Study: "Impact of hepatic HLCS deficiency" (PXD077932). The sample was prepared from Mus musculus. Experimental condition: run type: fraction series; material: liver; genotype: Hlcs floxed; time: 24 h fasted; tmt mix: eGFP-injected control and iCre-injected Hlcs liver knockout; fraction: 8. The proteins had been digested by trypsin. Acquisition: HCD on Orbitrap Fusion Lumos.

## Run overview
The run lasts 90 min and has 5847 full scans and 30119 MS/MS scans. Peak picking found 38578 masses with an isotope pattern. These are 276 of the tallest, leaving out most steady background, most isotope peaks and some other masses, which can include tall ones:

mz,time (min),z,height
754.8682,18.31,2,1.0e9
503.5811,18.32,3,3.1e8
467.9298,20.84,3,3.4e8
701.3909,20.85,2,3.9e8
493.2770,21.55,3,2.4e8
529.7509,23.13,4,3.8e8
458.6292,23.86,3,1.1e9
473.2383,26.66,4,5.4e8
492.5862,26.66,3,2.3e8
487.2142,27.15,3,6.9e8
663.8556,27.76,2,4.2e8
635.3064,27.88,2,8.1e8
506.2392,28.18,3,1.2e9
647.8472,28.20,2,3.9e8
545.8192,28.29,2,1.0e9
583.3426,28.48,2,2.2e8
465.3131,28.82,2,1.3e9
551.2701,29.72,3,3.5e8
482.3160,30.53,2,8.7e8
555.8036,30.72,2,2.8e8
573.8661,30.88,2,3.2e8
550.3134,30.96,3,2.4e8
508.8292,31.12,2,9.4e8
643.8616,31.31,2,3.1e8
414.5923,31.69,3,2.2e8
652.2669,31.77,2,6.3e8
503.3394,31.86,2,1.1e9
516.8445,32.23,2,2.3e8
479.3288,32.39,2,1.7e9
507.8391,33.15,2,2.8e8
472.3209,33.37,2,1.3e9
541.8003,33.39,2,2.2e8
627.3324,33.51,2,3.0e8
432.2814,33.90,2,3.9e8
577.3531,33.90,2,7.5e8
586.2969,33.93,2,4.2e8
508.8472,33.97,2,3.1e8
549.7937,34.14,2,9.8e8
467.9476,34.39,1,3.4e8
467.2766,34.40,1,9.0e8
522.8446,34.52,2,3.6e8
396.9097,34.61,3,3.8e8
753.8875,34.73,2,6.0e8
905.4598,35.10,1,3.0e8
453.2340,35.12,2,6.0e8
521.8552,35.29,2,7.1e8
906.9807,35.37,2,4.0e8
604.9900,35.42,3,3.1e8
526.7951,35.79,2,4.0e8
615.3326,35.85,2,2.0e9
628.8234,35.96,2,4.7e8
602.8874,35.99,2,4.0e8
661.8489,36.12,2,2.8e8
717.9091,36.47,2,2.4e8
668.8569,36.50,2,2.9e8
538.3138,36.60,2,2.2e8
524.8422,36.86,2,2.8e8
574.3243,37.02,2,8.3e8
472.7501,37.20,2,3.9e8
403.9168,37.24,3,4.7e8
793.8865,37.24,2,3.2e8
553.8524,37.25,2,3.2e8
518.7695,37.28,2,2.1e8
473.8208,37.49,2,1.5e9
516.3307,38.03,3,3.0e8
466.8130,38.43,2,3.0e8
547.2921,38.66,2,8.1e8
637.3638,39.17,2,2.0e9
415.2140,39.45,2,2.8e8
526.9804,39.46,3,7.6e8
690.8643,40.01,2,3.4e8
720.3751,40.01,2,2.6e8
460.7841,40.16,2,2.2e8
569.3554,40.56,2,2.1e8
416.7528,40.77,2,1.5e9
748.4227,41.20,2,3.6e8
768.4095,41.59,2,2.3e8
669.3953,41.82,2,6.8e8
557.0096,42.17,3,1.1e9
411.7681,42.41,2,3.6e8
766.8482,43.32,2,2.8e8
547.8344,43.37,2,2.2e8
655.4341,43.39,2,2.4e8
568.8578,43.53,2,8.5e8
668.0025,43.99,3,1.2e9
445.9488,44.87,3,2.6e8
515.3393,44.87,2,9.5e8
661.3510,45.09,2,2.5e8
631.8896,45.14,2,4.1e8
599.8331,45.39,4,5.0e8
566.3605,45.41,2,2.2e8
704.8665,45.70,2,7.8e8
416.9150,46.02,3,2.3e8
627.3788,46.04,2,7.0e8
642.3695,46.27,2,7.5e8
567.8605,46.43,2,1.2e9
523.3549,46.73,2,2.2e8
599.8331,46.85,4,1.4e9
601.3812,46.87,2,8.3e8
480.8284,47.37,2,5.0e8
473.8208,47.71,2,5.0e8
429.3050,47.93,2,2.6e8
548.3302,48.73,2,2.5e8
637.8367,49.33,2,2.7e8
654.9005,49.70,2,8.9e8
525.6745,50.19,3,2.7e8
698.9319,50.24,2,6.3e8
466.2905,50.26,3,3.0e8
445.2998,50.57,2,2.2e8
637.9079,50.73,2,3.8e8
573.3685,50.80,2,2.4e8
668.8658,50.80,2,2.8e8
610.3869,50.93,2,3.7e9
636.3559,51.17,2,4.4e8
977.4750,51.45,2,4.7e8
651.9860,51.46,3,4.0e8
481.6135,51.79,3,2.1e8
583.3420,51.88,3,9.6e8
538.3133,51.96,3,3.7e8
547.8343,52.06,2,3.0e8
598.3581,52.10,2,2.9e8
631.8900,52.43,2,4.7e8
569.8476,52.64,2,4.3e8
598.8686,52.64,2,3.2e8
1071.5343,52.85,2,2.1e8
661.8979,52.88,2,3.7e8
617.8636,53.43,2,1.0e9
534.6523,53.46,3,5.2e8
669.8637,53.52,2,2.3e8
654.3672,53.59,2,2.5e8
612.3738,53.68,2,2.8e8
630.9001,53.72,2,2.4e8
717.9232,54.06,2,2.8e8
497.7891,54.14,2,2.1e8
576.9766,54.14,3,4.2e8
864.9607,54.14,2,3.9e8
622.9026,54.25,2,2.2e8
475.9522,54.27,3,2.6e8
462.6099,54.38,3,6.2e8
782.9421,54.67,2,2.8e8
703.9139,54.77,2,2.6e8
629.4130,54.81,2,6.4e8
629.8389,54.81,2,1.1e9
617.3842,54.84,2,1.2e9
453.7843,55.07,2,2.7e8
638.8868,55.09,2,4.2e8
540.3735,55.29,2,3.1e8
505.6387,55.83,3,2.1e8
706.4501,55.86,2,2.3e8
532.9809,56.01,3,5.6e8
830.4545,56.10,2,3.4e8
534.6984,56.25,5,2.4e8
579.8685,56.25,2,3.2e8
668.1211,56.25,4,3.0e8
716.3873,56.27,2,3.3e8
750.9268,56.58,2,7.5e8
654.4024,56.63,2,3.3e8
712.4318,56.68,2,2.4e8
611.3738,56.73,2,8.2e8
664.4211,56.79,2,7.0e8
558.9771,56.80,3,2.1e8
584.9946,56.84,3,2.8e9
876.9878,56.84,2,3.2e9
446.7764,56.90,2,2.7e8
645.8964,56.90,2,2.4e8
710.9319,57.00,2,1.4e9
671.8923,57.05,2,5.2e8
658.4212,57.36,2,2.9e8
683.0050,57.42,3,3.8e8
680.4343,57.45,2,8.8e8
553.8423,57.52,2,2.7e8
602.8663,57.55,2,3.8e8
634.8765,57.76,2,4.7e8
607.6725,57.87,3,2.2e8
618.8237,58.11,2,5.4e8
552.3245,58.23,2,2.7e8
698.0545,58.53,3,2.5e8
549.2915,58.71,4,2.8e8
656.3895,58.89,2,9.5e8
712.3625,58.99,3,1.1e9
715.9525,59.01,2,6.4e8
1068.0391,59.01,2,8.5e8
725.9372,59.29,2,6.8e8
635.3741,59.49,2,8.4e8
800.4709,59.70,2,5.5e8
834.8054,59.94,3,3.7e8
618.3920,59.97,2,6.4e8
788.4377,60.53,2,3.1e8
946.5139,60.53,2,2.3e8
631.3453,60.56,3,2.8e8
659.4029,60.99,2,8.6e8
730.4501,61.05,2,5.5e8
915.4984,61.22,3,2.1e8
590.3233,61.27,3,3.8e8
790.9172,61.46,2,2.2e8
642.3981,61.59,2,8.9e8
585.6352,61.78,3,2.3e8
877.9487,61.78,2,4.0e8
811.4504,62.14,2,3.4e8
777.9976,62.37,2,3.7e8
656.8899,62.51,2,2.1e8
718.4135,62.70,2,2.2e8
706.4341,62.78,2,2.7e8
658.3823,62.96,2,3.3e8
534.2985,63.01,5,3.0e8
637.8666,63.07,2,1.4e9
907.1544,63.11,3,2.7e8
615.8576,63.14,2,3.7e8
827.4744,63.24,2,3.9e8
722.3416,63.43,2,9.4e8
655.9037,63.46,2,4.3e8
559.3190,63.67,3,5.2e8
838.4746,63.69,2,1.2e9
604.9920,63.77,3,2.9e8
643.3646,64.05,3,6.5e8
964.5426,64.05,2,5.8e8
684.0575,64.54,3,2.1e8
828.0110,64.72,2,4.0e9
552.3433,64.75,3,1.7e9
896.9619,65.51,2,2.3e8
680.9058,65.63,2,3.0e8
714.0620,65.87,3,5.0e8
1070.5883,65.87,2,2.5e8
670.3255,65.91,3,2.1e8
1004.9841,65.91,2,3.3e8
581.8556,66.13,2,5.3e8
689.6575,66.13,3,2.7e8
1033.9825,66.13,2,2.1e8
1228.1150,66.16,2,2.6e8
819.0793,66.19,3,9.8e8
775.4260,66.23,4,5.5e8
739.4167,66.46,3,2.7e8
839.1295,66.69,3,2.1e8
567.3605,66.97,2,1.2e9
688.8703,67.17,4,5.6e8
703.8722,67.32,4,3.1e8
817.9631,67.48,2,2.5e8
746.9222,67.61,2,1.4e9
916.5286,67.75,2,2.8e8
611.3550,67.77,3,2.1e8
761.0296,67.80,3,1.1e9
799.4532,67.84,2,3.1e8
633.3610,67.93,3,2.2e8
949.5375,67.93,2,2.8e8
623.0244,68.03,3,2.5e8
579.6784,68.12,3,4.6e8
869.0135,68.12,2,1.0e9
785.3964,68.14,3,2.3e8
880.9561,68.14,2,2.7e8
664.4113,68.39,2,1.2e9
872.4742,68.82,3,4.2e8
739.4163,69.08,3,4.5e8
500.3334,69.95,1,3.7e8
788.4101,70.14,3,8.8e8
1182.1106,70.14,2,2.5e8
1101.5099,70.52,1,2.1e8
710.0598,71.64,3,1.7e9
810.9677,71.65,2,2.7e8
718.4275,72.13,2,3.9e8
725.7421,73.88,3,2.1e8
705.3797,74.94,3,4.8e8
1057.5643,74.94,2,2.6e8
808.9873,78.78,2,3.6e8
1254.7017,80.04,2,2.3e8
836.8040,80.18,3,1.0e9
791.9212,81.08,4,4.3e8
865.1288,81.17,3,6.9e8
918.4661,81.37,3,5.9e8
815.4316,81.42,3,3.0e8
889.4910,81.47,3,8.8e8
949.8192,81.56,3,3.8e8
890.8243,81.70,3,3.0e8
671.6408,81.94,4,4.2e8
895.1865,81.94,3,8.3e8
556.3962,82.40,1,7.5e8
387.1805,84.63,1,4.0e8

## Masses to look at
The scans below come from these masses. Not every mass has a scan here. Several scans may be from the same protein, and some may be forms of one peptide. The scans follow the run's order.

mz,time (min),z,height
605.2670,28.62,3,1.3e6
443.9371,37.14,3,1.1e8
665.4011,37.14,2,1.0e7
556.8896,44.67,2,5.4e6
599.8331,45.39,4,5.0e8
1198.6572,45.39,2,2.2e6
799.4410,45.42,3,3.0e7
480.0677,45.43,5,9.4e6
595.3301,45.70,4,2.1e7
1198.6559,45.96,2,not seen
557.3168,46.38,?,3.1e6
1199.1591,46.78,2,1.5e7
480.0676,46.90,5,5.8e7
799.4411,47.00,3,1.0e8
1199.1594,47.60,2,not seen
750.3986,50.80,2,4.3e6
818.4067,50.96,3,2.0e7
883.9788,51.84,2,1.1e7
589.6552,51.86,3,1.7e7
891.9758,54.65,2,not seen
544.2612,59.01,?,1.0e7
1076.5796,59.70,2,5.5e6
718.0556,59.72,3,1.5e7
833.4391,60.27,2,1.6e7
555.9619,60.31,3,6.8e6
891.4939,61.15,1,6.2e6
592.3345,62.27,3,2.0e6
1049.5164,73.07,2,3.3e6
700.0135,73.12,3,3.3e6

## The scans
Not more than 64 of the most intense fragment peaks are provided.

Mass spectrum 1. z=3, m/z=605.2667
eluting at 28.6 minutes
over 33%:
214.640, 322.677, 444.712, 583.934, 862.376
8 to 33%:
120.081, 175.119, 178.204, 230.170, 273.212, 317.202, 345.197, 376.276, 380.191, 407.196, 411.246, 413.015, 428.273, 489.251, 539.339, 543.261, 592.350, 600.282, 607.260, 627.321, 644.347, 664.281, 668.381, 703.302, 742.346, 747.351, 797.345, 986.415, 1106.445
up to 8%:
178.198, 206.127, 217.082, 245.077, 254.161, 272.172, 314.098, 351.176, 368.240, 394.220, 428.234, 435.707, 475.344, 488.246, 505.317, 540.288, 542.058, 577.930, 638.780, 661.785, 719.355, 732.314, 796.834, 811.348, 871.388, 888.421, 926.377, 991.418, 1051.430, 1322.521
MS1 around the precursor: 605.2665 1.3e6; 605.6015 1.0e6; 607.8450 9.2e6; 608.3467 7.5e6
Sequence: [+229.1629]-DM[+15.9949]DGFDEDSEPRR (99%)
Annotated peaks: 120.081 is imm F, 175.119 is y1, 206.127 is y3-NH3++, 214.640 is y3++, 217.082 is internal SE, 230.170 is whole tag, 245.077 is internal DE, 254.161 is internal PR, 317.202 is a1, 322.677 is y5++, 345.197 is b1, 380.191 is y6++, 411.246 is y3-NH3, 428.234 is b2-CH4SO, 428.273 is y3, 435.707 is y7-H2O++, 444.712 is y7++, 540.288 is y4-NH3, 543.261 is b3-CH4SO, 583.934 is p-CH4SO+++, 600.282 is b4-CH4SO, 607.260 is b3, 627.321 is y5-NH3, 644.347 is y5, 661.785 is y11++, 664.281 is b4, 742.346 is y6-NH3, 747.351 is b5-CH4SO, 811.348 is b5, 862.376 is b6-CH4SO, 871.388 is y7-NH3, 888.421 is y7, 926.377 is b6, 986.415 is y8-NH3, 991.418 is b7-CH4SO, 1106.445 is b8-CH4SO, 1322.521 is b10-CH4SO

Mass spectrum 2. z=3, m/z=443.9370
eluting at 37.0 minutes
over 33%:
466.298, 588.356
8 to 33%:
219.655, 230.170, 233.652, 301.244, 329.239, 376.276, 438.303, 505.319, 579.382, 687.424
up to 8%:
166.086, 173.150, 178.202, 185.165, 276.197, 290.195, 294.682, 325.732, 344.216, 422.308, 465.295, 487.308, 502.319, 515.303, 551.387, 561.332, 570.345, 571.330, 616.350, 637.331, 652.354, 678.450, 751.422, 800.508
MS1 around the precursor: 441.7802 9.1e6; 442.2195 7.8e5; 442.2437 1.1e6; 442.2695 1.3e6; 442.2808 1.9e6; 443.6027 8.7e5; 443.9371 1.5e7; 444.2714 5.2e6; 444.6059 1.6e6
Sequence: [+229.1629]-VHLVM[+15.9949]EK[+229.1629] (99%)
Annotated peaks: 230.170 is whole tag, 233.652 is b2++, 290.195 is b3++, 301.244 is a1, 329.239 is b1, 376.276 is y1, 438.303 is a2, 466.298 is b2, 487.308 is y2-H2O, 505.319 is y2, 551.387 is a3, 579.382 is b3, 588.356 is y3-CH4SO, 652.354 is y3, 678.450 is b4, 687.424 is y4-CH4SO, 751.422 is y4, 800.508 is y5-CH4SO

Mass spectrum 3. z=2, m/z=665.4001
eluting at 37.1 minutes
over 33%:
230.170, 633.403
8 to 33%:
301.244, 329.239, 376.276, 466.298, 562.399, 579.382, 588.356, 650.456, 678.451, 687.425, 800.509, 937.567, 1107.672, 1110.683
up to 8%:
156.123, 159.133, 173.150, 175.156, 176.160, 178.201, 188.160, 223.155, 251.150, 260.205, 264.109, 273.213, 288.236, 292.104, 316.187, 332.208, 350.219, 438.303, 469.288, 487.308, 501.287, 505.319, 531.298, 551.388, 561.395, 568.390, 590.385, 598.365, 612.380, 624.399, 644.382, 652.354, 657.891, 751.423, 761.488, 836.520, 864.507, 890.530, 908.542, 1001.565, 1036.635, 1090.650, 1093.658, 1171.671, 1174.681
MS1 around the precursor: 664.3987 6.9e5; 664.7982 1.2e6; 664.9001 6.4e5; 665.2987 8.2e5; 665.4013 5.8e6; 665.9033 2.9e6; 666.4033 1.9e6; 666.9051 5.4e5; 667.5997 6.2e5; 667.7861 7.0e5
Same neutral mass as scan 2, at another charge and at about the same time. Recurring here: scan 2's b1, b2, b3, b4, y1, y2, y3 and y4.
Sequence: [+229.1629]-VHLVM[+15.9949]EK[+229.1629] (99%)
Annotated peaks: 230.170 is whole tag, 301.244 is a1, 329.239 is b1, 350.219 is internal HLV, 376.276 is y1, 438.303 is a2, 466.298 is b2, 469.288 is y6-CH4SO++, 487.308 is y2-H2O, 501.287 is y6++, 505.319 is y2, 551.388 is a3, 579.382 is b3, 588.356 is y3-CH4SO, 633.403 is p-CH4SO++, 650.456 is a4, 652.354 is y3, 678.451 is b4, 687.425 is y4-CH4SO, 751.423 is y4, 761.488 is b5-CH4SO, 800.509 is y5-CH4SO, 864.507 is y5, 890.530 is b6-CH4SO, 937.567 is y6-CH4SO, 1001.565 is y6

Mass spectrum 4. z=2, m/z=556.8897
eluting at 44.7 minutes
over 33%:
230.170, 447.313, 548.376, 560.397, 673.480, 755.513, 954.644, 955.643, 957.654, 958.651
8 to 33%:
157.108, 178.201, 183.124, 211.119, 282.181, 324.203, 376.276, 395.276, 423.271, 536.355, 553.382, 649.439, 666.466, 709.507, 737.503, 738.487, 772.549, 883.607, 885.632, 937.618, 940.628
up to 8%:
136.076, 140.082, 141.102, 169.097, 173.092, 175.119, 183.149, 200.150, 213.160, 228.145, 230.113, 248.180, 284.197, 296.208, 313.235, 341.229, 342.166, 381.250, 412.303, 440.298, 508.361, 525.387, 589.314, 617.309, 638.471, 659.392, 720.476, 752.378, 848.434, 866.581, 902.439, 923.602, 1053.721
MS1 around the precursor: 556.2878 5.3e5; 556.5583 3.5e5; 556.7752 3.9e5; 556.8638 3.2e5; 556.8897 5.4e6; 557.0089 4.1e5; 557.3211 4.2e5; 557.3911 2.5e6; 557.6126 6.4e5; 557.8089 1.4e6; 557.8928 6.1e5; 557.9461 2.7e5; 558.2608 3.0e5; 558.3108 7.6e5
Sequence: RALVILAK[+229.1629] (99%)
Annotated peaks: 200.150 is a2, 211.119 is b2-NH3, 213.160 is internal LV, 228.145 is b2, 230.170 is whole tag, 284.197 is internal ALV, 313.235 is a3, 324.203 is b3-NH3, 341.229 is b3, 376.276 is y1, 412.303 is a4, 423.271 is b4-NH3, 440.298 is b4, 447.313 is y2, 525.387 is a5, 536.355 is b5-NH3, 548.376 is p-NH3++, 553.382 is b5, 560.397 is y3, 638.471 is a6, 649.439 is b6-NH3, 666.466 is b6, 673.480 is y4, 709.507 is a7, 720.476 is b7-NH3, 737.503 is b7, 772.549 is y5, 885.632 is y6

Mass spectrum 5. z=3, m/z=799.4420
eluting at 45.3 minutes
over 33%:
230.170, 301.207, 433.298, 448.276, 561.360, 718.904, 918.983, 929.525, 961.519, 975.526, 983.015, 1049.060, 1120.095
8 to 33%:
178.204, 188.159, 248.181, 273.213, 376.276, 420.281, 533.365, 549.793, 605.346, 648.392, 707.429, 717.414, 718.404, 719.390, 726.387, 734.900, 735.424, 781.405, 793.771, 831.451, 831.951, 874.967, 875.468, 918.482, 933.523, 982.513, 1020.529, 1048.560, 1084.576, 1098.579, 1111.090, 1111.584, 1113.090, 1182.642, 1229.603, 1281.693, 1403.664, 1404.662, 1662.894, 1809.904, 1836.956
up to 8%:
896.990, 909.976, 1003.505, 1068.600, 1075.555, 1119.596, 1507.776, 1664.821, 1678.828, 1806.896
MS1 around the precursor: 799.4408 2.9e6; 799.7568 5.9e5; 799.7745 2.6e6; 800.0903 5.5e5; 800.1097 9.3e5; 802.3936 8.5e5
Sequence: [+229.1629]-AFLSSPEHVNRPINGN[+0.9840]GK[+229.1629] (98%)
Annotated peaks: 230.170 is whole tag, 273.213 is a1, 301.207 is b1, 376.276 is y1, 420.281 is a2, 433.298 is y2, 448.276 is b2, 533.365 is a3, 549.793 is b8++, 561.360 is b3, 605.346 is y4, 648.392 is b4, 707.429 is a5, 717.414 is b5-H2O, 718.404 is y11++, 718.904 is y11++ iso1, 719.390 is y5, 735.424 is b5, 793.771 is p-NH3+++, 831.451 is y13++, 831.951 is y13++ iso1, 874.967 is y14++, 875.468 is y14++ iso1, 909.976 is y15-NH3++, 918.482 is y15++, 929.525 is y7, 933.523 is a7, 961.519 is b7, 982.513 is b16++, 1048.560 is y17++, 1068.600 is y8-NH3, 1098.579 is b8, 1182.642 is y9-NH3

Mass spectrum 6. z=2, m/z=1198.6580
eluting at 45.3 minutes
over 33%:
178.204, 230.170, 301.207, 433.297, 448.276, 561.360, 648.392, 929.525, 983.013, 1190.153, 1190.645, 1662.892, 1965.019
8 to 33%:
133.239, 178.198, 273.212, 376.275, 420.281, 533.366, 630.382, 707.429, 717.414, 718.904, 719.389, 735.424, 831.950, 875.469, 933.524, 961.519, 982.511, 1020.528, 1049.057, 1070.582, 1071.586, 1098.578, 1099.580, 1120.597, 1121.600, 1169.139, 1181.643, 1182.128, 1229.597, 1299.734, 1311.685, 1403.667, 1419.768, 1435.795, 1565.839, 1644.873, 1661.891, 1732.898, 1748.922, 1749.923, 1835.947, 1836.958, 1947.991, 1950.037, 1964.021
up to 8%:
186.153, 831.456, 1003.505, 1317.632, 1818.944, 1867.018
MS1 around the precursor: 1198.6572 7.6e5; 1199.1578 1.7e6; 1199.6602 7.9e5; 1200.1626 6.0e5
The same neutral mass as scan 5, in a different charge state and at about the same time. The peaks in common include that scan's b7, b8, b16++, y1, y2, y5, y7 and y13++.
Sequence: [+229.1629]-AFLSSPEHVNRPINGN[+0.9840]GK[+229.1629] (98%)
Annotated peaks: 230.170 is whole tag, 273.212 is a1, 301.207 is b1, 376.275 is y1, 420.281 is a2, 433.297 is y2, 448.276 is b2, 533.366 is a3, 561.360 is b3, 630.382 is b4-H2O, 648.392 is b4, 707.429 is a5, 717.414 is b5-H2O, 719.389 is y5, 735.424 is b5, 831.456 is y13++, 831.950 is y13++ iso1, 929.525 is y7, 933.524 is a7, 961.519 is b7, 982.511 is b16++, 1070.582 is a8, 1098.578 is b8, 1099.580 is b8 iso1, 1190.153 is p-NH3++, 1190.645 is p-NH3++ iso1, 1311.685 is b10, 1435.795 is y11, 1644.873 is y13-NH3, 1661.891 is y13, 1748.922 is y14, 1749.923 is y14 iso1, 1818.944 is y15-NH3, 1835.947 is y15, 1836.958 is y15 iso1, 1964.021 is b16

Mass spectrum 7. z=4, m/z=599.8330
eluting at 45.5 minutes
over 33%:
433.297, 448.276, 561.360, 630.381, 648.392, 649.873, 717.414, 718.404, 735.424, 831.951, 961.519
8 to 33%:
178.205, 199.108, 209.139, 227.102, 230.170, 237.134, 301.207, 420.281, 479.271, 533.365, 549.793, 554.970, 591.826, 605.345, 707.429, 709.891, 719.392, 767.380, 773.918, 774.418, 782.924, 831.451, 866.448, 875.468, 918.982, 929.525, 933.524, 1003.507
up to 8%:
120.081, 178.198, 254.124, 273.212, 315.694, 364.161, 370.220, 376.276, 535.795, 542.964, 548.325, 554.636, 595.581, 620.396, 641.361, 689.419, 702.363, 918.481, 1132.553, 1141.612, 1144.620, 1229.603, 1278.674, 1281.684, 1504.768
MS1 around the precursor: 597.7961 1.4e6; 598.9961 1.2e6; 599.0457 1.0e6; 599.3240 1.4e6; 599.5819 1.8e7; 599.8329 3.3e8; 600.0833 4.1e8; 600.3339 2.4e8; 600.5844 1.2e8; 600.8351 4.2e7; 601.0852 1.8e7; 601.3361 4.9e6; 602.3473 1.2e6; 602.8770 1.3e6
The same neutral mass as scan 5, in a different charge state and at about the same time. Shared peaks include scan 5's y1, y2, y4, y5, y7, y11++, y13++ and y15++.
Sequence: [+229.1629]-AFLSSPEHVNRPINGN[+0.9840]GK[+229.1629] (99%)
Annotated peaks: 120.081 is imm F, 199.108 is internal PE-CO, 209.139 is internal HV-CO, 227.102 is internal PE, 230.170 is whole tag, 237.134 is internal HV, 273.212 is a1, 301.207 is b1, 364.161 is internal PEH, 370.220 is internal VNR, 376.276 is y1, 420.281 is a2, 433.297 is y2, 448.276 is b2, 479.271 is y11+++, 533.365 is a3, 548.325 is y3, 549.793 is b8++, 554.636 is y13+++, 554.970 is y13+++ iso1, 561.360 is b3, 591.826 is y9-NH3++, 595.581 is p-NH3++++, 605.345 is y4, 620.396 is a4, 630.381 is b4-H2O, 641.361 is y10-NH3++, 648.392 is b4, 649.873 is y10++, 702.363 is y5-NH3, 707.429 is a5, 709.891 is y11-NH3++, 717.414 is b5-H2O, 718.404 is y11++, 719.392 is y5, 735.424 is b5, 773.918 is b12-H2O++, 774.418 is b12-NH3++, 782.924 is b12++, 831.451 is y13++, 831.951 is y13++ iso1, 866.448 is y14-NH3++, 918.481 is y15++, 918.982 is y15++ iso1, 929.525 is y7, 933.524 is a7, 961.519 is b7

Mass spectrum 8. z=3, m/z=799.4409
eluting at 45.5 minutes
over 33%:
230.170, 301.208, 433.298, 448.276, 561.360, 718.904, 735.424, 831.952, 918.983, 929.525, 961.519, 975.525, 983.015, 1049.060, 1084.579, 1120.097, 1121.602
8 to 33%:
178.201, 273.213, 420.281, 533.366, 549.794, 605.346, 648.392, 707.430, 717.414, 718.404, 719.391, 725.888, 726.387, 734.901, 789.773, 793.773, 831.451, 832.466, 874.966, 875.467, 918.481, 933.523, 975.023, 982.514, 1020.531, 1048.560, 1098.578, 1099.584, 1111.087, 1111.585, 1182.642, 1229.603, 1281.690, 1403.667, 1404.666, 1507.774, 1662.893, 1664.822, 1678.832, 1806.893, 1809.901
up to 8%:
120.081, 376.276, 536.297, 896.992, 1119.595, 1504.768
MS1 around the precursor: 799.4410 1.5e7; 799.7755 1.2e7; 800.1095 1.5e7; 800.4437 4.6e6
Same neutral mass as scan 6, at another charge and at about the same time. Recurring here: that scan's b7, b8, b16++, y1, y2, y5, y7 and y13++.
Sequence: [+229.1629]-AFLSSPEHVNRPINGN[+0.9840]GK[+229.1629] (98%)
Annotated peaks: 120.081 is imm F, 230.170 is whole tag, 273.213 is a1, 301.208 is b1, 376.276 is y1, 420.281 is a2, 433.298 is y2, 448.276 is b2, 533.366 is a3, 549.794 is b8++, 561.360 is b3, 605.346 is y4, 648.392 is b4, 707.430 is a5, 717.414 is b5-H2O, 718.404 is y11++, 718.904 is y11++ iso1, 719.391 is y5, 725.888 is b11-NH3++, 735.424 is b5, 793.773 is p-NH3+++, 831.451 is y13++, 831.952 is y13++ iso1, 874.966 is y14++, 918.481 is y15++, 929.525 is y7, 933.523 is a7, 961.519 is b7, 975.023 is y16++, 982.514 is b16++, 1048.560 is y17++, 1098.578 is b8, 1099.584 is b8 iso1, 1182.642 is y9-NH3

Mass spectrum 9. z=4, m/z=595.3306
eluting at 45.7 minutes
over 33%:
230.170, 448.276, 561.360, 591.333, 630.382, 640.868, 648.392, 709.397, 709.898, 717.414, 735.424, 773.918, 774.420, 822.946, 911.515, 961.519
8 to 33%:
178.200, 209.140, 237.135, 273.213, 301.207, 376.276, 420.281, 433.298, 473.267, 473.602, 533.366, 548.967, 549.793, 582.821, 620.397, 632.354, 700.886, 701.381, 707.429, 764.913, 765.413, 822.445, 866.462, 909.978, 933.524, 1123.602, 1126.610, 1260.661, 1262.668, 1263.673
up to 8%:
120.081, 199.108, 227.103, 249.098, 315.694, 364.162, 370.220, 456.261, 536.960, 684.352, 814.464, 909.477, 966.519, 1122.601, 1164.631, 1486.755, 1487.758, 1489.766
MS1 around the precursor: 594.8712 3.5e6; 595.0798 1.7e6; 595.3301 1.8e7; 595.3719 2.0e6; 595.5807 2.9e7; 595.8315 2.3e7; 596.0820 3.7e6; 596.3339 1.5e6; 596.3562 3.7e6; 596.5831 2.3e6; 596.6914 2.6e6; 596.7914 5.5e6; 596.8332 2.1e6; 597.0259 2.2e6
Sequence: [+229.1629]-AFLSSPEHVNRPIN[-17.0265]GNGK[+229.1629] (35%); alternatively [+229.1629]-AFLSSPEHVNRPINGN[-17.0265]GK[+229.1629] (35%)
Annotated peaks (top candidate): 120.081 is imm F, 199.108 is internal PE-CO, 209.140 is internal HV-CO, 227.103 is internal PE, 230.170 is whole tag, 237.135 is internal HV, 273.213 is a1, 301.207 is b1, 364.162 is internal PEH, 370.220 is internal VNR, 376.276 is y1, 420.281 is a2, 433.298 is y2, 448.276 is b2, 456.261 is y7++, 473.267 is y11+++, 473.602 is y11+++ iso1, 533.366 is a3, 549.793 is b8++, 561.360 is b3, 582.821 is y9-NH3++, 591.333 is y9++, 620.397 is a4, 630.382 is b4-H2O, 632.354 is y10-NH3++, 640.868 is y10++, 648.392 is b4, 684.352 is y5-NH3, 700.886 is y11-NH3++, 701.381 is y5, 707.429 is a5, 709.397 is y11++, 709.898 is y11++ iso1, 717.414 is b5-H2O, 735.424 is b5, 764.913 is y12-H2O++, 765.413 is y12-H2O++ iso1, 773.918 is y12++, 774.420 is b12-NH3++, 814.464 is y6, 822.445 is y13++, 909.477 is y15++, 911.515 is y7, 933.524 is a7, 961.519 is b7, 1164.631 is y9-NH3

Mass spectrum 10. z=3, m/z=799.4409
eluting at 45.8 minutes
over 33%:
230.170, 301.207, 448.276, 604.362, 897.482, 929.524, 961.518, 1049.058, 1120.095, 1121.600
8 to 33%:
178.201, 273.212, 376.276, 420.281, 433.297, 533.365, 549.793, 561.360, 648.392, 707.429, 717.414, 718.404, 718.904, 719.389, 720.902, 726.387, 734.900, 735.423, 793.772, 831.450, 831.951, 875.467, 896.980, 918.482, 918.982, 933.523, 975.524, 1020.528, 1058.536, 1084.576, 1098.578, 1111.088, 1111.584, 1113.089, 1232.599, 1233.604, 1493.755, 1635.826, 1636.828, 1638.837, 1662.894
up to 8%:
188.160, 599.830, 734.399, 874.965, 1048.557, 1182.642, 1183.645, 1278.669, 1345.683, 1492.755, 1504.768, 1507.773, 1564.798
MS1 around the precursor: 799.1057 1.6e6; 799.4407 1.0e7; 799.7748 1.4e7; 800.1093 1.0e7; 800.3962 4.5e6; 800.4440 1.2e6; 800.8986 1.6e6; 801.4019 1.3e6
Same precursor as scan 8 and at about the same time. A modification may sit on another residue here, which would move the fragments between the two sites. Recurring here: that scan's y2, y5, y7, y11++, y13++, y14++, y15++ and y17++.
Sequence: [+229.1629]-AFLSSPEHVNRPIN[+0.9840]GNGK[+229.1629] (90%)
Annotated peaks: 230.170 is whole tag, 273.212 is a1, 301.207 is b1, 376.276 is y1, 420.281 is a2, 433.297 is y2, 448.276 is b2, 533.365 is a3, 549.793 is b8++, 561.360 is b3, 604.362 is y4, 648.392 is b4, 707.429 is a5, 717.414 is b5-H2O, 718.404 is y11++, 718.904 is y11++ iso1, 719.389 is y5, 734.399 is b11++, 734.900 is b11++ iso1, 735.423 is b5, 793.772 is p-NH3+++, 831.450 is y13++, 831.951 is y13++ iso1, 874.965 is y14++, 896.980 is b14++, 918.482 is y15++, 929.524 is y7, 933.523 is a7, 961.518 is b7, 1048.557 is y17++, 1098.578 is b8, 1182.642 is y9-NH3, 1183.645 is y9-NH3 iso1

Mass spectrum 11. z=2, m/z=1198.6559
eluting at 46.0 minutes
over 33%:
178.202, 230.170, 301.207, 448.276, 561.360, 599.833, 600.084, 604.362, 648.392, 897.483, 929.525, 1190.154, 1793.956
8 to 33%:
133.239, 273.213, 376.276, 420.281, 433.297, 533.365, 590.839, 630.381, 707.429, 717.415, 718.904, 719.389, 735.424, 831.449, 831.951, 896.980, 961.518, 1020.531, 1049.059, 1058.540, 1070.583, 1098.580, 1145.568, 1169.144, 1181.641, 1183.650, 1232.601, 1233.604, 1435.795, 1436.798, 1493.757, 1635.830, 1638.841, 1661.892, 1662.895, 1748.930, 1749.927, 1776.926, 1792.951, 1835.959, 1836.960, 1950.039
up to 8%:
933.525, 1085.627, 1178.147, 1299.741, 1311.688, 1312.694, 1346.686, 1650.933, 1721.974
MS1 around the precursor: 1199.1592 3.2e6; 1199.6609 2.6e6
Same neutral mass as scan 8, in a different charge state and at about the same time. A modification may sit on another residue here, which would move the fragments between the two sites. The peaks in common include that scan's b5, b7, b8, y1, y2, y5, y7 and y13++.
Sequence: [+229.1629]-AFLSSPEHVNRPIN[+0.9840]GNGK[+229.1629] (99%)
Annotated peaks: 230.170 is whole tag, 273.213 is a1, 301.207 is b1, 376.276 is y1, 420.281 is a2, 433.297 is y2, 448.276 is b2, 533.365 is a3, 561.360 is b3, 604.362 is y4, 630.381 is b4-H2O, 648.392 is b4, 707.429 is a5, 717.415 is b5-H2O, 719.389 is y5, 735.424 is b5, 831.449 is y13++, 831.951 is y13++ iso1, 896.980 is b14++, 929.525 is y7, 933.525 is a7, 961.518 is b7, 1070.583 is a8, 1085.627 is y8, 1098.580 is b8, 1190.154 is p-NH3++, 1311.688 is b10, 1312.694 is b10 iso1, 1435.795 is y11, 1661.892 is y13, 1662.895 is y13 iso1, 1748.930 is y14, 1749.927 is y14 iso1, 1792.951 is b14, 1835.959 is y15, 1836.960 is y15 iso1

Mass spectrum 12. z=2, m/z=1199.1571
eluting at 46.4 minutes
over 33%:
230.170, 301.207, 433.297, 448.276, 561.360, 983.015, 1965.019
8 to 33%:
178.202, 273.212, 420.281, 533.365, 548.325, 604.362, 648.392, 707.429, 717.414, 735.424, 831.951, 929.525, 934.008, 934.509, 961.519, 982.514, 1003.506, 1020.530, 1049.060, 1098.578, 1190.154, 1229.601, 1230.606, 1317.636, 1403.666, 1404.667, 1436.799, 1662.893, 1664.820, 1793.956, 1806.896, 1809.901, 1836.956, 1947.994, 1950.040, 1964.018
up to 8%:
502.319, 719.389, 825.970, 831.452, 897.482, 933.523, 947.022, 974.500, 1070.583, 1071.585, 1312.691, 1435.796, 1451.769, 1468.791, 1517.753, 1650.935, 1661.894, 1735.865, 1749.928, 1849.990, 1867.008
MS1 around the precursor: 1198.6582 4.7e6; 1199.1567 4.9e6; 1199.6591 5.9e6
Sequence: [+229.1629]-AFLSSPEHVNRPINGN[+0.9840]GK[+229.1629] as its M+1 isotope (85%); alternatively [+229.1629]-AFLSSPEHVNRPIN[+0.9840]GNGK[+229.1629] as its M+1 isotope (5%)
Annotated peaks (top candidate): 230.170 is whole tag, 273.212 is a1, 301.207 is b1, 420.281 is a2, 433.297 is y2, 448.276 is b2, 533.365 is a3, 548.325 is y3, 561.360 is b3, 648.392 is b4, 707.429 is a5, 717.414 is b5-H2O, 719.389 is y5, 735.424 is b5, 831.452 is y13++, 831.951 is y13++ iso1, 929.525 is y7, 933.523 is a7, 961.519 is b7, 982.514 is b16++, 983.015 is b16++ iso1, 1070.583 is a8, 1071.585 is a8 iso1, 1098.578 is b8, 1190.154 is p-NH3++, 1435.796 is y11, 1436.799 is y11 iso1, 1661.894 is y13, 1662.893 is y13 iso1, 1964.018 is b16, 1965.019 is b16 iso1

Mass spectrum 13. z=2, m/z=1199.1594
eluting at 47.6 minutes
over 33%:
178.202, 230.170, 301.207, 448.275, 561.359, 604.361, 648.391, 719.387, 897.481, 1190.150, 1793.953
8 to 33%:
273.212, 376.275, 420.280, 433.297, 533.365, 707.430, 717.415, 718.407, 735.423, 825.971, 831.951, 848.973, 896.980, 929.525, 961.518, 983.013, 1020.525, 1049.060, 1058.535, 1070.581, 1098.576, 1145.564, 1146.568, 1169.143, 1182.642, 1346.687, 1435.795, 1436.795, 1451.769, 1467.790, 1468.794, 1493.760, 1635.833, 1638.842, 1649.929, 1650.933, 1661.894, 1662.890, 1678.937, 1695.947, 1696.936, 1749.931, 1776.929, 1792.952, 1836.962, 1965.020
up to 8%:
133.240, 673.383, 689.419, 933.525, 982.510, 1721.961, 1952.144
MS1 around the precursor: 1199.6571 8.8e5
Sequence: [+229.1629]-AFLSSPEHVNRPIN[+0.9840]GNGK[+229.1629] as its M+1 isotope (90%)
Annotated peaks: 230.170 is whole tag, 273.212 is a1, 301.207 is b1, 376.275 is y1, 420.280 is a2, 433.297 is y2, 448.275 is b2, 533.365 is a3, 561.359 is b3, 604.361 is y4, 648.391 is b4, 707.430 is a5, 717.415 is b5-H2O, 718.407 is y11++, 719.387 is y5, 735.423 is b5, 896.980 is b14++, 897.481 is b14++ iso1, 929.525 is y7, 933.525 is a7, 961.518 is b7, 982.510 is b16++, 983.013 is b16++ iso1, 1070.581 is a8, 1098.576 is b8, 1182.642 is y9-NH3, 1190.150 is p-NH3++, 1435.795 is y11, 1436.795 is y11 iso1, 1467.790 is b11, 1468.794 is b11 iso1, 1661.894 is y13, 1662.890 is y13 iso1, 1792.952 is b14, 1793.953 is b14 iso1

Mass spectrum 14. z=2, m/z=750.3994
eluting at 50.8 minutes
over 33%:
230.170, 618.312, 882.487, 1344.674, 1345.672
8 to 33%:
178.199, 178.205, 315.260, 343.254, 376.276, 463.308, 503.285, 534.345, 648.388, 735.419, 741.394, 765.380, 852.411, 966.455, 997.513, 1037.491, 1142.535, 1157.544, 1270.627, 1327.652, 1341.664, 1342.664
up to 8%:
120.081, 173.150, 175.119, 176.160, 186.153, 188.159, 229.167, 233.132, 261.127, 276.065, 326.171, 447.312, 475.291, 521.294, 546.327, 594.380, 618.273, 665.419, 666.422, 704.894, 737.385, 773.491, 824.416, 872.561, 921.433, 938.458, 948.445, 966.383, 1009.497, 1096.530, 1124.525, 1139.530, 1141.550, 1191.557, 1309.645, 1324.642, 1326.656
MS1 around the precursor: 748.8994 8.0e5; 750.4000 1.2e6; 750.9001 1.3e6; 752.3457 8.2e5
Sequence: [+229.1629]-IC[+57.0215]DFSNASK[+229.1629] (99%)
Annotated peaks: 120.081 is imm F, 230.170 is whole tag, 276.065 is internal C[+57.0215]D, 315.260 is a1, 343.254 is b1, 376.276 is y1, 463.308 is y2, 475.291 is a2, 503.285 is b2, 534.345 is y3, 618.312 is b3, 648.388 is y4, 735.419 is y5, 737.385 is a4, 741.394 is p-H2O++, 765.380 is b4, 824.416 is a5, 852.411 is b5, 882.487 is y6, 938.458 is a6, 948.445 is b6-H2O, 966.455 is b6, 997.513 is y7, 1009.497 is a7, 1037.491 is b7, 1096.530 is a8, 1124.525 is b8, 1139.530 is y8-H2O, 1157.544 is y8

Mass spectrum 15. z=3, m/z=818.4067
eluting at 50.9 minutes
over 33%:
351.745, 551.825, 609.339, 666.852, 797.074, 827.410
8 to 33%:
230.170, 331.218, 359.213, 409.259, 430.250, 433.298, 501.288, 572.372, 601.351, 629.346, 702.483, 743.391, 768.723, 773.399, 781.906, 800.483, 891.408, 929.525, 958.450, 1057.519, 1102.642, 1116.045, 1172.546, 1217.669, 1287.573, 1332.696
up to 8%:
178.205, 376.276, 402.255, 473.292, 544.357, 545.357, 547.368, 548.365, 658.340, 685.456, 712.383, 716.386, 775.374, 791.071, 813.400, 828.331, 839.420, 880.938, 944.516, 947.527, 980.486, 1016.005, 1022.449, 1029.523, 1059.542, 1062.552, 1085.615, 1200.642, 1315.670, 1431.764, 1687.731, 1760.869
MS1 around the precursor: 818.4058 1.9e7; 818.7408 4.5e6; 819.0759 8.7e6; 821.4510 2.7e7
Sequence: [+229.1629]-EAAQM[+15.9949]DMVN[+0.9840]DGVEDLRGK[+229.1629] (99%)
Annotated peaks: 230.170 is whole tag, 331.218 is a1, 351.745 is y4++, 359.213 is b1, 376.276 is y1, 402.255 is a2, 409.259 is y5++, 430.250 is b2, 433.298 is y2, 473.292 is a3, 501.288 is b3, 551.825 is y8++, 572.372 is y3-NH3, 601.351 is a4, 609.339 is y9++, 629.346 is b4, 658.340 is y10-NH3++, 666.852 is y10++, 685.456 is y4-NH3, 702.483 is y4, 712.383 is b5-CH4SO, 716.386 is y11++, 773.399 is y12-NH3++, 781.906 is y12++, 797.074 is p-CH4SO+++, 800.483 is y5-NH3, 827.410 is b6-CH4SO, 839.420 is y13++, 891.408 is b6, 929.525 is y6-NH3, 958.450 is b7-CH4SO, 1022.449 is b7, 1057.519 is b8-CH4SO, 1085.615 is y8-NH3, 1102.642 is y8, 1172.546 is b9-CH4SO, 1200.642 is y9-NH3, 1217.669 is y9, 1287.573 is b10-CH4SO, 1315.670 is y10-NH3, 1332.696 is y10, 1431.764 is y11, 1687.731 is b14-CH4SO, 1760.869 is y14-CH4SO

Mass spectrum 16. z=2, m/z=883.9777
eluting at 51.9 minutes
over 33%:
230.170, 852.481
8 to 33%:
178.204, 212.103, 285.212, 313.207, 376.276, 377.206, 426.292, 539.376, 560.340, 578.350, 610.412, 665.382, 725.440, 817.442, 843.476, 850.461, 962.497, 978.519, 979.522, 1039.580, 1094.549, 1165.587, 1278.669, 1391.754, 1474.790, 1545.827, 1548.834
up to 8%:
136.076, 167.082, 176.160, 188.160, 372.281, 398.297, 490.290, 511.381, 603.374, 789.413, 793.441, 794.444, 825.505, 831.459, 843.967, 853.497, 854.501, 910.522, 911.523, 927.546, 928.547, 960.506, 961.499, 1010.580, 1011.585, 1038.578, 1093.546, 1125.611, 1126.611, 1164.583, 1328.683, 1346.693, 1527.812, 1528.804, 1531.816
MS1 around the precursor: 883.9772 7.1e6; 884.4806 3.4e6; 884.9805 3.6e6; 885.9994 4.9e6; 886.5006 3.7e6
Sequence: [+229.1629]-M[+15.9949]LLADQGQSW[+15.9949]K[+229.1629] (90%)
Annotated peaks: 230.170 is whole tag, 376.276 is y1, 377.206 is b1, 426.292 is b2-CH4SO, 490.290 is b2, 539.376 is b3-CH4SO, 560.340 is y2-H2O, 578.350 is y2, 603.374 is b3, 610.412 is b4-CH4SO, 665.382 is y3, 725.440 is b5-CH4SO, 793.441 is y4, 794.444 is y4 iso1, 850.461 is y5, 853.497 is b6-CH4SO, 910.522 is b7-CH4SO, 911.523 is b7-CH4SO iso1, 960.506 is y6-H2O, 961.499 is y6-NH3, 962.497 is y6-NH3 iso1, 978.519 is y6, 1038.578 is b8-CH4SO, 1093.546 is y7, 1125.611 is b9-CH4SO, 1164.583 is y8

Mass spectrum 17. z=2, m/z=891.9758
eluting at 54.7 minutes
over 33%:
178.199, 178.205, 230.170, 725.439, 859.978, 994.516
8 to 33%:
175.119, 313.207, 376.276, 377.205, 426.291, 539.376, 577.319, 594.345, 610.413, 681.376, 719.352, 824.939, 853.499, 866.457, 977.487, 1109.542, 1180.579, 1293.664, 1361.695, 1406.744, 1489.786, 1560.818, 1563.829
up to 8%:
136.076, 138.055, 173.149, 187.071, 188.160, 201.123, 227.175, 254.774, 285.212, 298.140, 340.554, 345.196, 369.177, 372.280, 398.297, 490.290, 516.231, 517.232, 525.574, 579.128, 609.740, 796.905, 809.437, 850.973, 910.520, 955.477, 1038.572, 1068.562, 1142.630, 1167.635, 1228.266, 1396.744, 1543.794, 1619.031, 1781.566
Against scan 16, this peptide measures about 16.00 Da heavier. Shared peaks include scan 16's b1, b2 and y1. Shifted by that mass: that scan's y2 to 594.345, y3 to 681.376, y4 to 809.437, y5 to 866.457, y6 to 994.516.
Sequence: [+229.1629]-M[+15.9949]LLADQGQSW[+31.9898]K[+229.1629] (90%)
Annotated peaks: 230.170 is whole tag, 376.276 is y1, 377.205 is b1, 426.291 is b2-CH4SO, 490.290 is b2, 539.376 is b3-CH4SO, 577.319 is y2-NH3, 594.345 is y2, 610.413 is b4-CH4SO, 681.376 is y3, 725.439 is b5-CH4SO, 809.437 is y4, 853.499 is b6-CH4SO, 859.978 is p-CH4SO++, 866.457 is y5, 910.520 is b7-CH4SO, 977.487 is y6-NH3, 994.516 is y6, 1038.572 is b8-CH4SO, 1109.542 is y7, 1180.579 is y8, 1293.664 is y9, 1406.744 is y10

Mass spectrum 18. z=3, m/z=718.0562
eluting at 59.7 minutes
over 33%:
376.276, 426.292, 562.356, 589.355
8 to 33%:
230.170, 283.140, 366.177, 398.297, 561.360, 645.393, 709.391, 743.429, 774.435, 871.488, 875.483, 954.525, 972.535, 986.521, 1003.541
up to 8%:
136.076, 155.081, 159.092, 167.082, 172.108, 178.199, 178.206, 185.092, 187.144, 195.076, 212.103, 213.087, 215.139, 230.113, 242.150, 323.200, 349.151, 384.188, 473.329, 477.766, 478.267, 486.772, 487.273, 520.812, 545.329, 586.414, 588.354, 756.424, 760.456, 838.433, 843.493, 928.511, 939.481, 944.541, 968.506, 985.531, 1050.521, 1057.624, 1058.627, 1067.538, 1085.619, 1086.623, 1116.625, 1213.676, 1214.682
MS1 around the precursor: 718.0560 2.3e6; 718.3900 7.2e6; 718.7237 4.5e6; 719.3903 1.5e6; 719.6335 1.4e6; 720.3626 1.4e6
Sequence: [+229.1629]-PVYPGQTLQTEM[+15.9949]WK[+229.1629] (99%)
Annotated peaks: 136.076 is imm Y, 155.081 is internal PG, 159.092 is imm W, 187.144 is internal TL-CO, 212.103 is internal QT-H2O, 215.139 is internal TL, 230.113 is internal QT, 230.170 is whole tag, 242.150 is internal LQ, 283.140 is internal PGQ, 376.276 is y1, 384.188 is internal PGQT, 398.297 is a2, 426.292 is b2, 545.329 is y2-NH3, 561.360 is a3, 562.356 is y2, 589.355 is b3, 645.393 is y3-CH4SO, 709.391 is y3, 743.429 is b5, 774.435 is y4-CH4SO, 838.433 is y4, 843.493 is a6, 871.488 is b6, 875.483 is y5-CH4SO, 939.481 is y5, 944.541 is a7, 954.525 is b7-H2O, 972.535 is b7, 1003.541 is y6-CH4SO, 1050.521 is y6-NH3, 1057.624 is a8, 1058.627 is a8 iso1, 1067.538 is y6, 1085.619 is b8, 1086.623 is b8 iso1, 1116.625 is y7-CH4SO, 1213.676 is b9

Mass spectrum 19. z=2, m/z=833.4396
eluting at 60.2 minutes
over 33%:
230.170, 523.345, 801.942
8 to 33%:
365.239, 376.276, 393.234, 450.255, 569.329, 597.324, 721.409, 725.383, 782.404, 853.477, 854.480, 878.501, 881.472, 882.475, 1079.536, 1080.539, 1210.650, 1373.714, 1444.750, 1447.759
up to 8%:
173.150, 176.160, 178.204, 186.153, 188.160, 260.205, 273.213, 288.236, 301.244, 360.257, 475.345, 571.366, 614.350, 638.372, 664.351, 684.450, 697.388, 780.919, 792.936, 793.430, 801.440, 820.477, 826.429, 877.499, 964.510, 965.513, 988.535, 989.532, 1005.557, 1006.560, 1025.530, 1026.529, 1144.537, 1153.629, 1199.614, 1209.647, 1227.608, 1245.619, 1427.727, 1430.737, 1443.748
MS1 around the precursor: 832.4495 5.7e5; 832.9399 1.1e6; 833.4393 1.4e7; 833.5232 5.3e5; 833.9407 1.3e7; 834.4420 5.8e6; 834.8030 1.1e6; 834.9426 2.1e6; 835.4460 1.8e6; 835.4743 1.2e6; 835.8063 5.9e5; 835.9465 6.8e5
Sequence: [+229.1629]-YGFQGVM[+15.9949]DFK[+229.1629] (99%)
Annotated peaks: 230.170 is whole tag, 365.239 is a1, 376.276 is y1, 393.234 is b1, 450.255 is b2, 523.345 is y2, 569.329 is a3, 597.324 is b3, 638.372 is y3, 697.388 is a4, 721.409 is y4-CH4SO, 725.383 is b4, 782.404 is b5, 801.440 is p-CH4SO++, 820.477 is y5-CH4SO, 853.477 is a6, 877.499 is y6-CH4SO, 881.472 is b6, 964.510 is b7-CH4SO, 1005.557 is y7-CH4SO, 1079.536 is b8-CH4SO, 1209.647 is y9-CH4SO

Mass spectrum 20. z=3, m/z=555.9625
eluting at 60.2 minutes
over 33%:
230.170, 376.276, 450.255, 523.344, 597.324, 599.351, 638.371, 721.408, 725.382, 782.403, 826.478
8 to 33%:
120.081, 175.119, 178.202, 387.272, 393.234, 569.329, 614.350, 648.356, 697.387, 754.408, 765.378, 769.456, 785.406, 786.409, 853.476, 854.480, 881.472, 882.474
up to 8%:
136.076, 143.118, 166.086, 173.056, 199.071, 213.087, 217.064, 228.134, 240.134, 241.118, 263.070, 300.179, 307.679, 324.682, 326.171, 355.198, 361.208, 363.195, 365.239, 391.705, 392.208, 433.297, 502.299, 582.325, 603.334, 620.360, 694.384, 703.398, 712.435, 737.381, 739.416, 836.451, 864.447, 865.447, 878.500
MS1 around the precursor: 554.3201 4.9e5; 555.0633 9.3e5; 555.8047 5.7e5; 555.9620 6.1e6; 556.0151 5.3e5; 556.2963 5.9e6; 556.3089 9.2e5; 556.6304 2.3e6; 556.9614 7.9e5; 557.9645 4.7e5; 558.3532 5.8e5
Same neutral mass as scan 19, in a different charge state and at about the same time. Recurring here: that scan's b2, b3, b4, b5, b6, y1, y2 and y3.
Sequence: [+229.1629]-YGFQGVM[+15.9949]DFK[+229.1629] (99%)
Annotated peaks: 120.081 is imm F, 136.076 is imm Y, 230.170 is whole tag, 263.070 is internal M[+15.9949]D, 365.239 is a1, 376.276 is y1, 393.234 is b1, 450.255 is b2, 523.344 is y2, 569.329 is a3, 597.324 is b3, 620.360 is y3-H2O, 638.371 is y3, 697.387 is a4, 721.408 is y4-CH4SO, 725.382 is b4, 754.408 is a5, 765.378 is b5-NH3, 782.403 is b5, 785.406 is y4, 853.476 is a6, 864.447 is b6-NH3, 881.472 is b6

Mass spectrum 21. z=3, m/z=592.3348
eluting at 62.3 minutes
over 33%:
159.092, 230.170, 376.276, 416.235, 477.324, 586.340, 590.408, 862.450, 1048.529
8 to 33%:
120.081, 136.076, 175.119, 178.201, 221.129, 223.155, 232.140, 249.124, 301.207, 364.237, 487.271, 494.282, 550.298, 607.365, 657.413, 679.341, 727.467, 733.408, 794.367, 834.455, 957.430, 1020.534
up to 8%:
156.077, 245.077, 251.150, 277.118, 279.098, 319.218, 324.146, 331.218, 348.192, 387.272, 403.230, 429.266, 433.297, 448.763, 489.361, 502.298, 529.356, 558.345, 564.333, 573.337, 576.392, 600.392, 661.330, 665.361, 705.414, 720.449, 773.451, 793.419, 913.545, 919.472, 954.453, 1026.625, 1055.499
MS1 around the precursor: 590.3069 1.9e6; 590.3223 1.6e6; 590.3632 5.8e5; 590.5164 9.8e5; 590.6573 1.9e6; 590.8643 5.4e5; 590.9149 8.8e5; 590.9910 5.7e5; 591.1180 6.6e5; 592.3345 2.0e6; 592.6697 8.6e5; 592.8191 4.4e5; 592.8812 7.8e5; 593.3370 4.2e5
Sequence: [+229.1629]-AN[+0.9840]AVFEWHITK[+229.1629] (99%)
Annotated peaks: 120.081 is imm F, 159.092 is imm W, 223.155 is internal HI-CO, 230.170 is whole tag, 249.124 is internal FE-CO, 251.150 is internal HI, 277.118 is internal FE, 301.207 is b1, 324.146 is internal WH, 364.237 is y4++, 376.276 is y1, 416.235 is b2, 448.763 is y5-NH3++, 477.324 is y2, 487.271 is b3, 558.345 is a4, 586.340 is b4, 590.408 is y3, 705.414 is a5, 727.467 is y4, 733.408 is b5, 834.455 is a6, 862.450 is b6, 913.545 is y5, 1020.534 is a7, 1048.529 is b7

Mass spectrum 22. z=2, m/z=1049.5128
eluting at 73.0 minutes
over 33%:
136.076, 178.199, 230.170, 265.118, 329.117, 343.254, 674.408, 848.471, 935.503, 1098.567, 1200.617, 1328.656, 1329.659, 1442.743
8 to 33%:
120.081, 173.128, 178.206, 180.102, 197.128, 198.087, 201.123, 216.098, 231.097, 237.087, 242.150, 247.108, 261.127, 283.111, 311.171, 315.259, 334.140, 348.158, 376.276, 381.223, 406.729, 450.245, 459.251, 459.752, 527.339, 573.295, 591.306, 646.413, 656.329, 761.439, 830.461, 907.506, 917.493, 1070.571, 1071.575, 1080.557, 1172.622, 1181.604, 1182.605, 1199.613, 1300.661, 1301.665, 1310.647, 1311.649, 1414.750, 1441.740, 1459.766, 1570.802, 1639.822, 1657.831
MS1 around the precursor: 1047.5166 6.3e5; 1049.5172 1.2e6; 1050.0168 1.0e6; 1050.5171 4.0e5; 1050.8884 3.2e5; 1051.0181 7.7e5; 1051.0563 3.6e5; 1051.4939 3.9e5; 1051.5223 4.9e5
Sequence: [+229.1629]-LPSFSSSYTELQSIM[+15.9949]Y (99%)
Annotated peaks: 120.081 is imm F, 136.076 is imm Y, 173.128 is internal SI-CO, 198.087 is internal QS-H2O, 201.123 is internal SI, 216.098 is internal QS, 230.170 is whole tag, 231.097 is internal TE, 242.150 is internal LQ, 261.127 is internal IM[+15.9949], 265.118 is y2-CH4SO, 315.259 is a1, 329.117 is y2, 343.254 is b1, 348.158 is internal SIM[+15.9949], 527.339 is b3, 646.413 is a4, 674.408 is b4, 761.439 is b5, 830.461 is b6-H2O, 848.471 is b6, 907.506 is a7, 917.493 is b7-H2O, 935.503 is b7, 1070.571 is a8, 1071.575 is a8 iso1, 1080.557 is b8-H2O, 1098.567 is b8, 1181.604 is b9-H2O, 1182.605 is b9-H2O iso1, 1199.613 is b9, 1200.617 is b9 iso1, 1300.661 is a10, 1301.665 is a10 iso1, 1310.647 is b10-H2O, 1311.649 is b10-H2O iso1, 1328.656 is b10, 1441.740 is b11

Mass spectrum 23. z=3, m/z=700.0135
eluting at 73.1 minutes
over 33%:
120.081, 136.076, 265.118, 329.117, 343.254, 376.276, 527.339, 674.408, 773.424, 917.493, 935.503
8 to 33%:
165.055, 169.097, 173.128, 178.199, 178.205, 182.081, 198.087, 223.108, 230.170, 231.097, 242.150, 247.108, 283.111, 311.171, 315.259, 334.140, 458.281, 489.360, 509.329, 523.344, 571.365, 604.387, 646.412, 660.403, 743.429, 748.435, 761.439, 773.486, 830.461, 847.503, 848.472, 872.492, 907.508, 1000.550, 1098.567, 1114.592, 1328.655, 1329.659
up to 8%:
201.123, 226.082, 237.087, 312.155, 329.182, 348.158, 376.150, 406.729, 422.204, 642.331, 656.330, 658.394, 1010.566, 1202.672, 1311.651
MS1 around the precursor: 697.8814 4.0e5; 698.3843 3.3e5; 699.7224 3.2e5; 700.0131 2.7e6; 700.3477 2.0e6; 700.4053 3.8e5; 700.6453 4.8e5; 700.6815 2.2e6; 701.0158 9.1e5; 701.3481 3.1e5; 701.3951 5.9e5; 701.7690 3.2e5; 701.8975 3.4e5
The same neutral mass as scan 22, at another charge and at about the same time. Recurring here: scan 22's b3, b4, b5, b6, b7, b8, b10 and y2.
Sequence: [+229.1629]-LPSFSSSYTELQSIM[+15.9949]Y (99%)
Annotated peaks: 120.081 is imm F, 136.076 is imm Y, 173.128 is internal SI-CO, 182.081 is y1, 201.123 is internal SI, 230.170 is whole tag, 231.097 is internal TE, 242.150 is internal LQ, 265.118 is y2-CH4SO, 311.171 is internal LQS-H2O, 315.259 is a1, 329.117 is y2, 329.182 is internal LQS, 343.254 is b1, 348.158 is internal SIM[+15.9949], 509.329 is b3-H2O, 527.339 is b3, 646.412 is a4, 674.408 is b4, 743.429 is b5-H2O, 761.439 is b5, 830.461 is b6-H2O, 848.472 is b6, 907.508 is a7, 917.493 is b7-H2O, 935.503 is b7, 1098.567 is b8, 1328.655 is b10

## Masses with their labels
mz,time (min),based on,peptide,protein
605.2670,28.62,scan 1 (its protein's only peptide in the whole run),[+229.1629]-DM[+15.9949]DGFDEDSEPRR,Sdf4 (rests on one peptide)
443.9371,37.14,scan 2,[+229.1629]-VHLVM[+15.9949]EK[+229.1629],Phyh
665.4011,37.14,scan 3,[+229.1629]-VHLVM[+15.9949]EK[+229.1629],Phyh
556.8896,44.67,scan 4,RALVILAK[+229.1629],Park7
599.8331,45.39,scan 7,[+229.1629]-AFLSSPEHVNRPINGN[+0.9840]GK[+229.1629],Gstp1 (or a close relative)
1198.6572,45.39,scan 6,[+229.1629]-AFLSSPEHVNRPINGN[+0.9840]GK[+229.1629],Gstp1 (or a close relative)
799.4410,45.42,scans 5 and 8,[+229.1629]-AFLSSPEHVNRPINGN[+0.9840]GK[+229.1629],Gstp1 (or a close relative)
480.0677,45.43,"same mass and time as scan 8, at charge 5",[+229.1629]-AFLSSPEHVNRPINGN[+0.9840]GK[+229.1629],Gstp1 (or a close relative)
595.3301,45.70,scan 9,[+229.1629]-AFLSSPEHVNRPIN[-17.0265]GNGK[+229.1629] (only a guess),"Gstp1 (or a close relative), if the peptide is right"
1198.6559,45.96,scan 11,[+229.1629]-AFLSSPEHVNRPIN[+0.9840]GNGK[+229.1629],Gstp1 (or a close relative)
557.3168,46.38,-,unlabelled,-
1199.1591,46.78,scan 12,[+229.1629]-AFLSSPEHVNRPINGN[+0.9840]GK[+229.1629] as its M+1 isotope,Gstp1 (or a close relative)
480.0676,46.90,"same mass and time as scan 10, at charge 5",[+229.1629]-AFLSSPEHVNRPIN[+0.9840]GNGK[+229.1629],Gstp1 (or a close relative)
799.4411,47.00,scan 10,[+229.1629]-AFLSSPEHVNRPIN[+0.9840]GNGK[+229.1629],Gstp1 (or a close relative)
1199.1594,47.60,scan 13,[+229.1629]-AFLSSPEHVNRPIN[+0.9840]GNGK[+229.1629] as its M+1 isotope,Gstp1 (or a close relative)
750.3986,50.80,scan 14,[+229.1629]-IC[+57.0215]DFSNASK[+229.1629],Hsd17b4
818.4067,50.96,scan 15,[+229.1629]-EAAQM[+15.9949]DMVN[+0.9840]DGVEDLRGK[+229.1629],Gstp1
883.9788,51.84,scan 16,[+229.1629]-M[+15.9949]LLADQGQSW[+15.9949]K[+229.1629],Gstp1 (or a close relative)
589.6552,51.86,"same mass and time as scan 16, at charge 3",[+229.1629]-M[+15.9949]LLADQGQSW[+15.9949]K[+229.1629],Gstp1 (or a close relative)
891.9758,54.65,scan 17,[+229.1629]-M[+15.9949]LLADQGQSW[+31.9898]K[+229.1629],Gstp1 (or a close relative)
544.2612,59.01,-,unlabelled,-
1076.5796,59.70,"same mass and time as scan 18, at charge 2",[+229.1629]-PVYPGQTLQTEM[+15.9949]WK[+229.1629],Hsd17b4
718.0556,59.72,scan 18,[+229.1629]-PVYPGQTLQTEM[+15.9949]WK[+229.1629],Hsd17b4
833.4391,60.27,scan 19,[+229.1629]-YGFQGVM[+15.9949]DFK[+229.1629],Phyh
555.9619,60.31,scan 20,[+229.1629]-YGFQGVM[+15.9949]DFK[+229.1629],Phyh
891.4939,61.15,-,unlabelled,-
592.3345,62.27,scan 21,[+229.1629]-AN[+0.9840]AVFEWHITK[+229.1629],Hsd17b4
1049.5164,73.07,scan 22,[+229.1629]-LPSFSSSYTELQSIM[+15.9949]Y,Hsd17b4
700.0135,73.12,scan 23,[+229.1629]-LPSFSSSYTELQSIM[+15.9949]Y,Hsd17b4

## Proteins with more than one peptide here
- Scans 2, 3, 19 and 20: 2 peptides of Phytanoyl-CoA dioxygenase, peroxisomal (Phyh, O35386). These scans cover residues 246-252 and 312-321 of its 338 residues.
- Scans 5, 6, 7, 8, 10, 11, 12, 13, 15, 16 and 17: 3 peptides of Glutathione S-transferase P 1 (Gstp1, P19157). These scans cover residues 20-30, 86-103 and 192-209 of its 210 residues. 2 of the peptides could also come from a close relative. Scan 9 may belong here too.
- Scans 14, 18, 21, 22 and 23: 4 peptides of Peroxisomal multifunctional enzyme type 2 (Hsd17b4, P51660). These scans cover residues 276-284, 331-346, 565-578 and 645-655 of its 735 residues.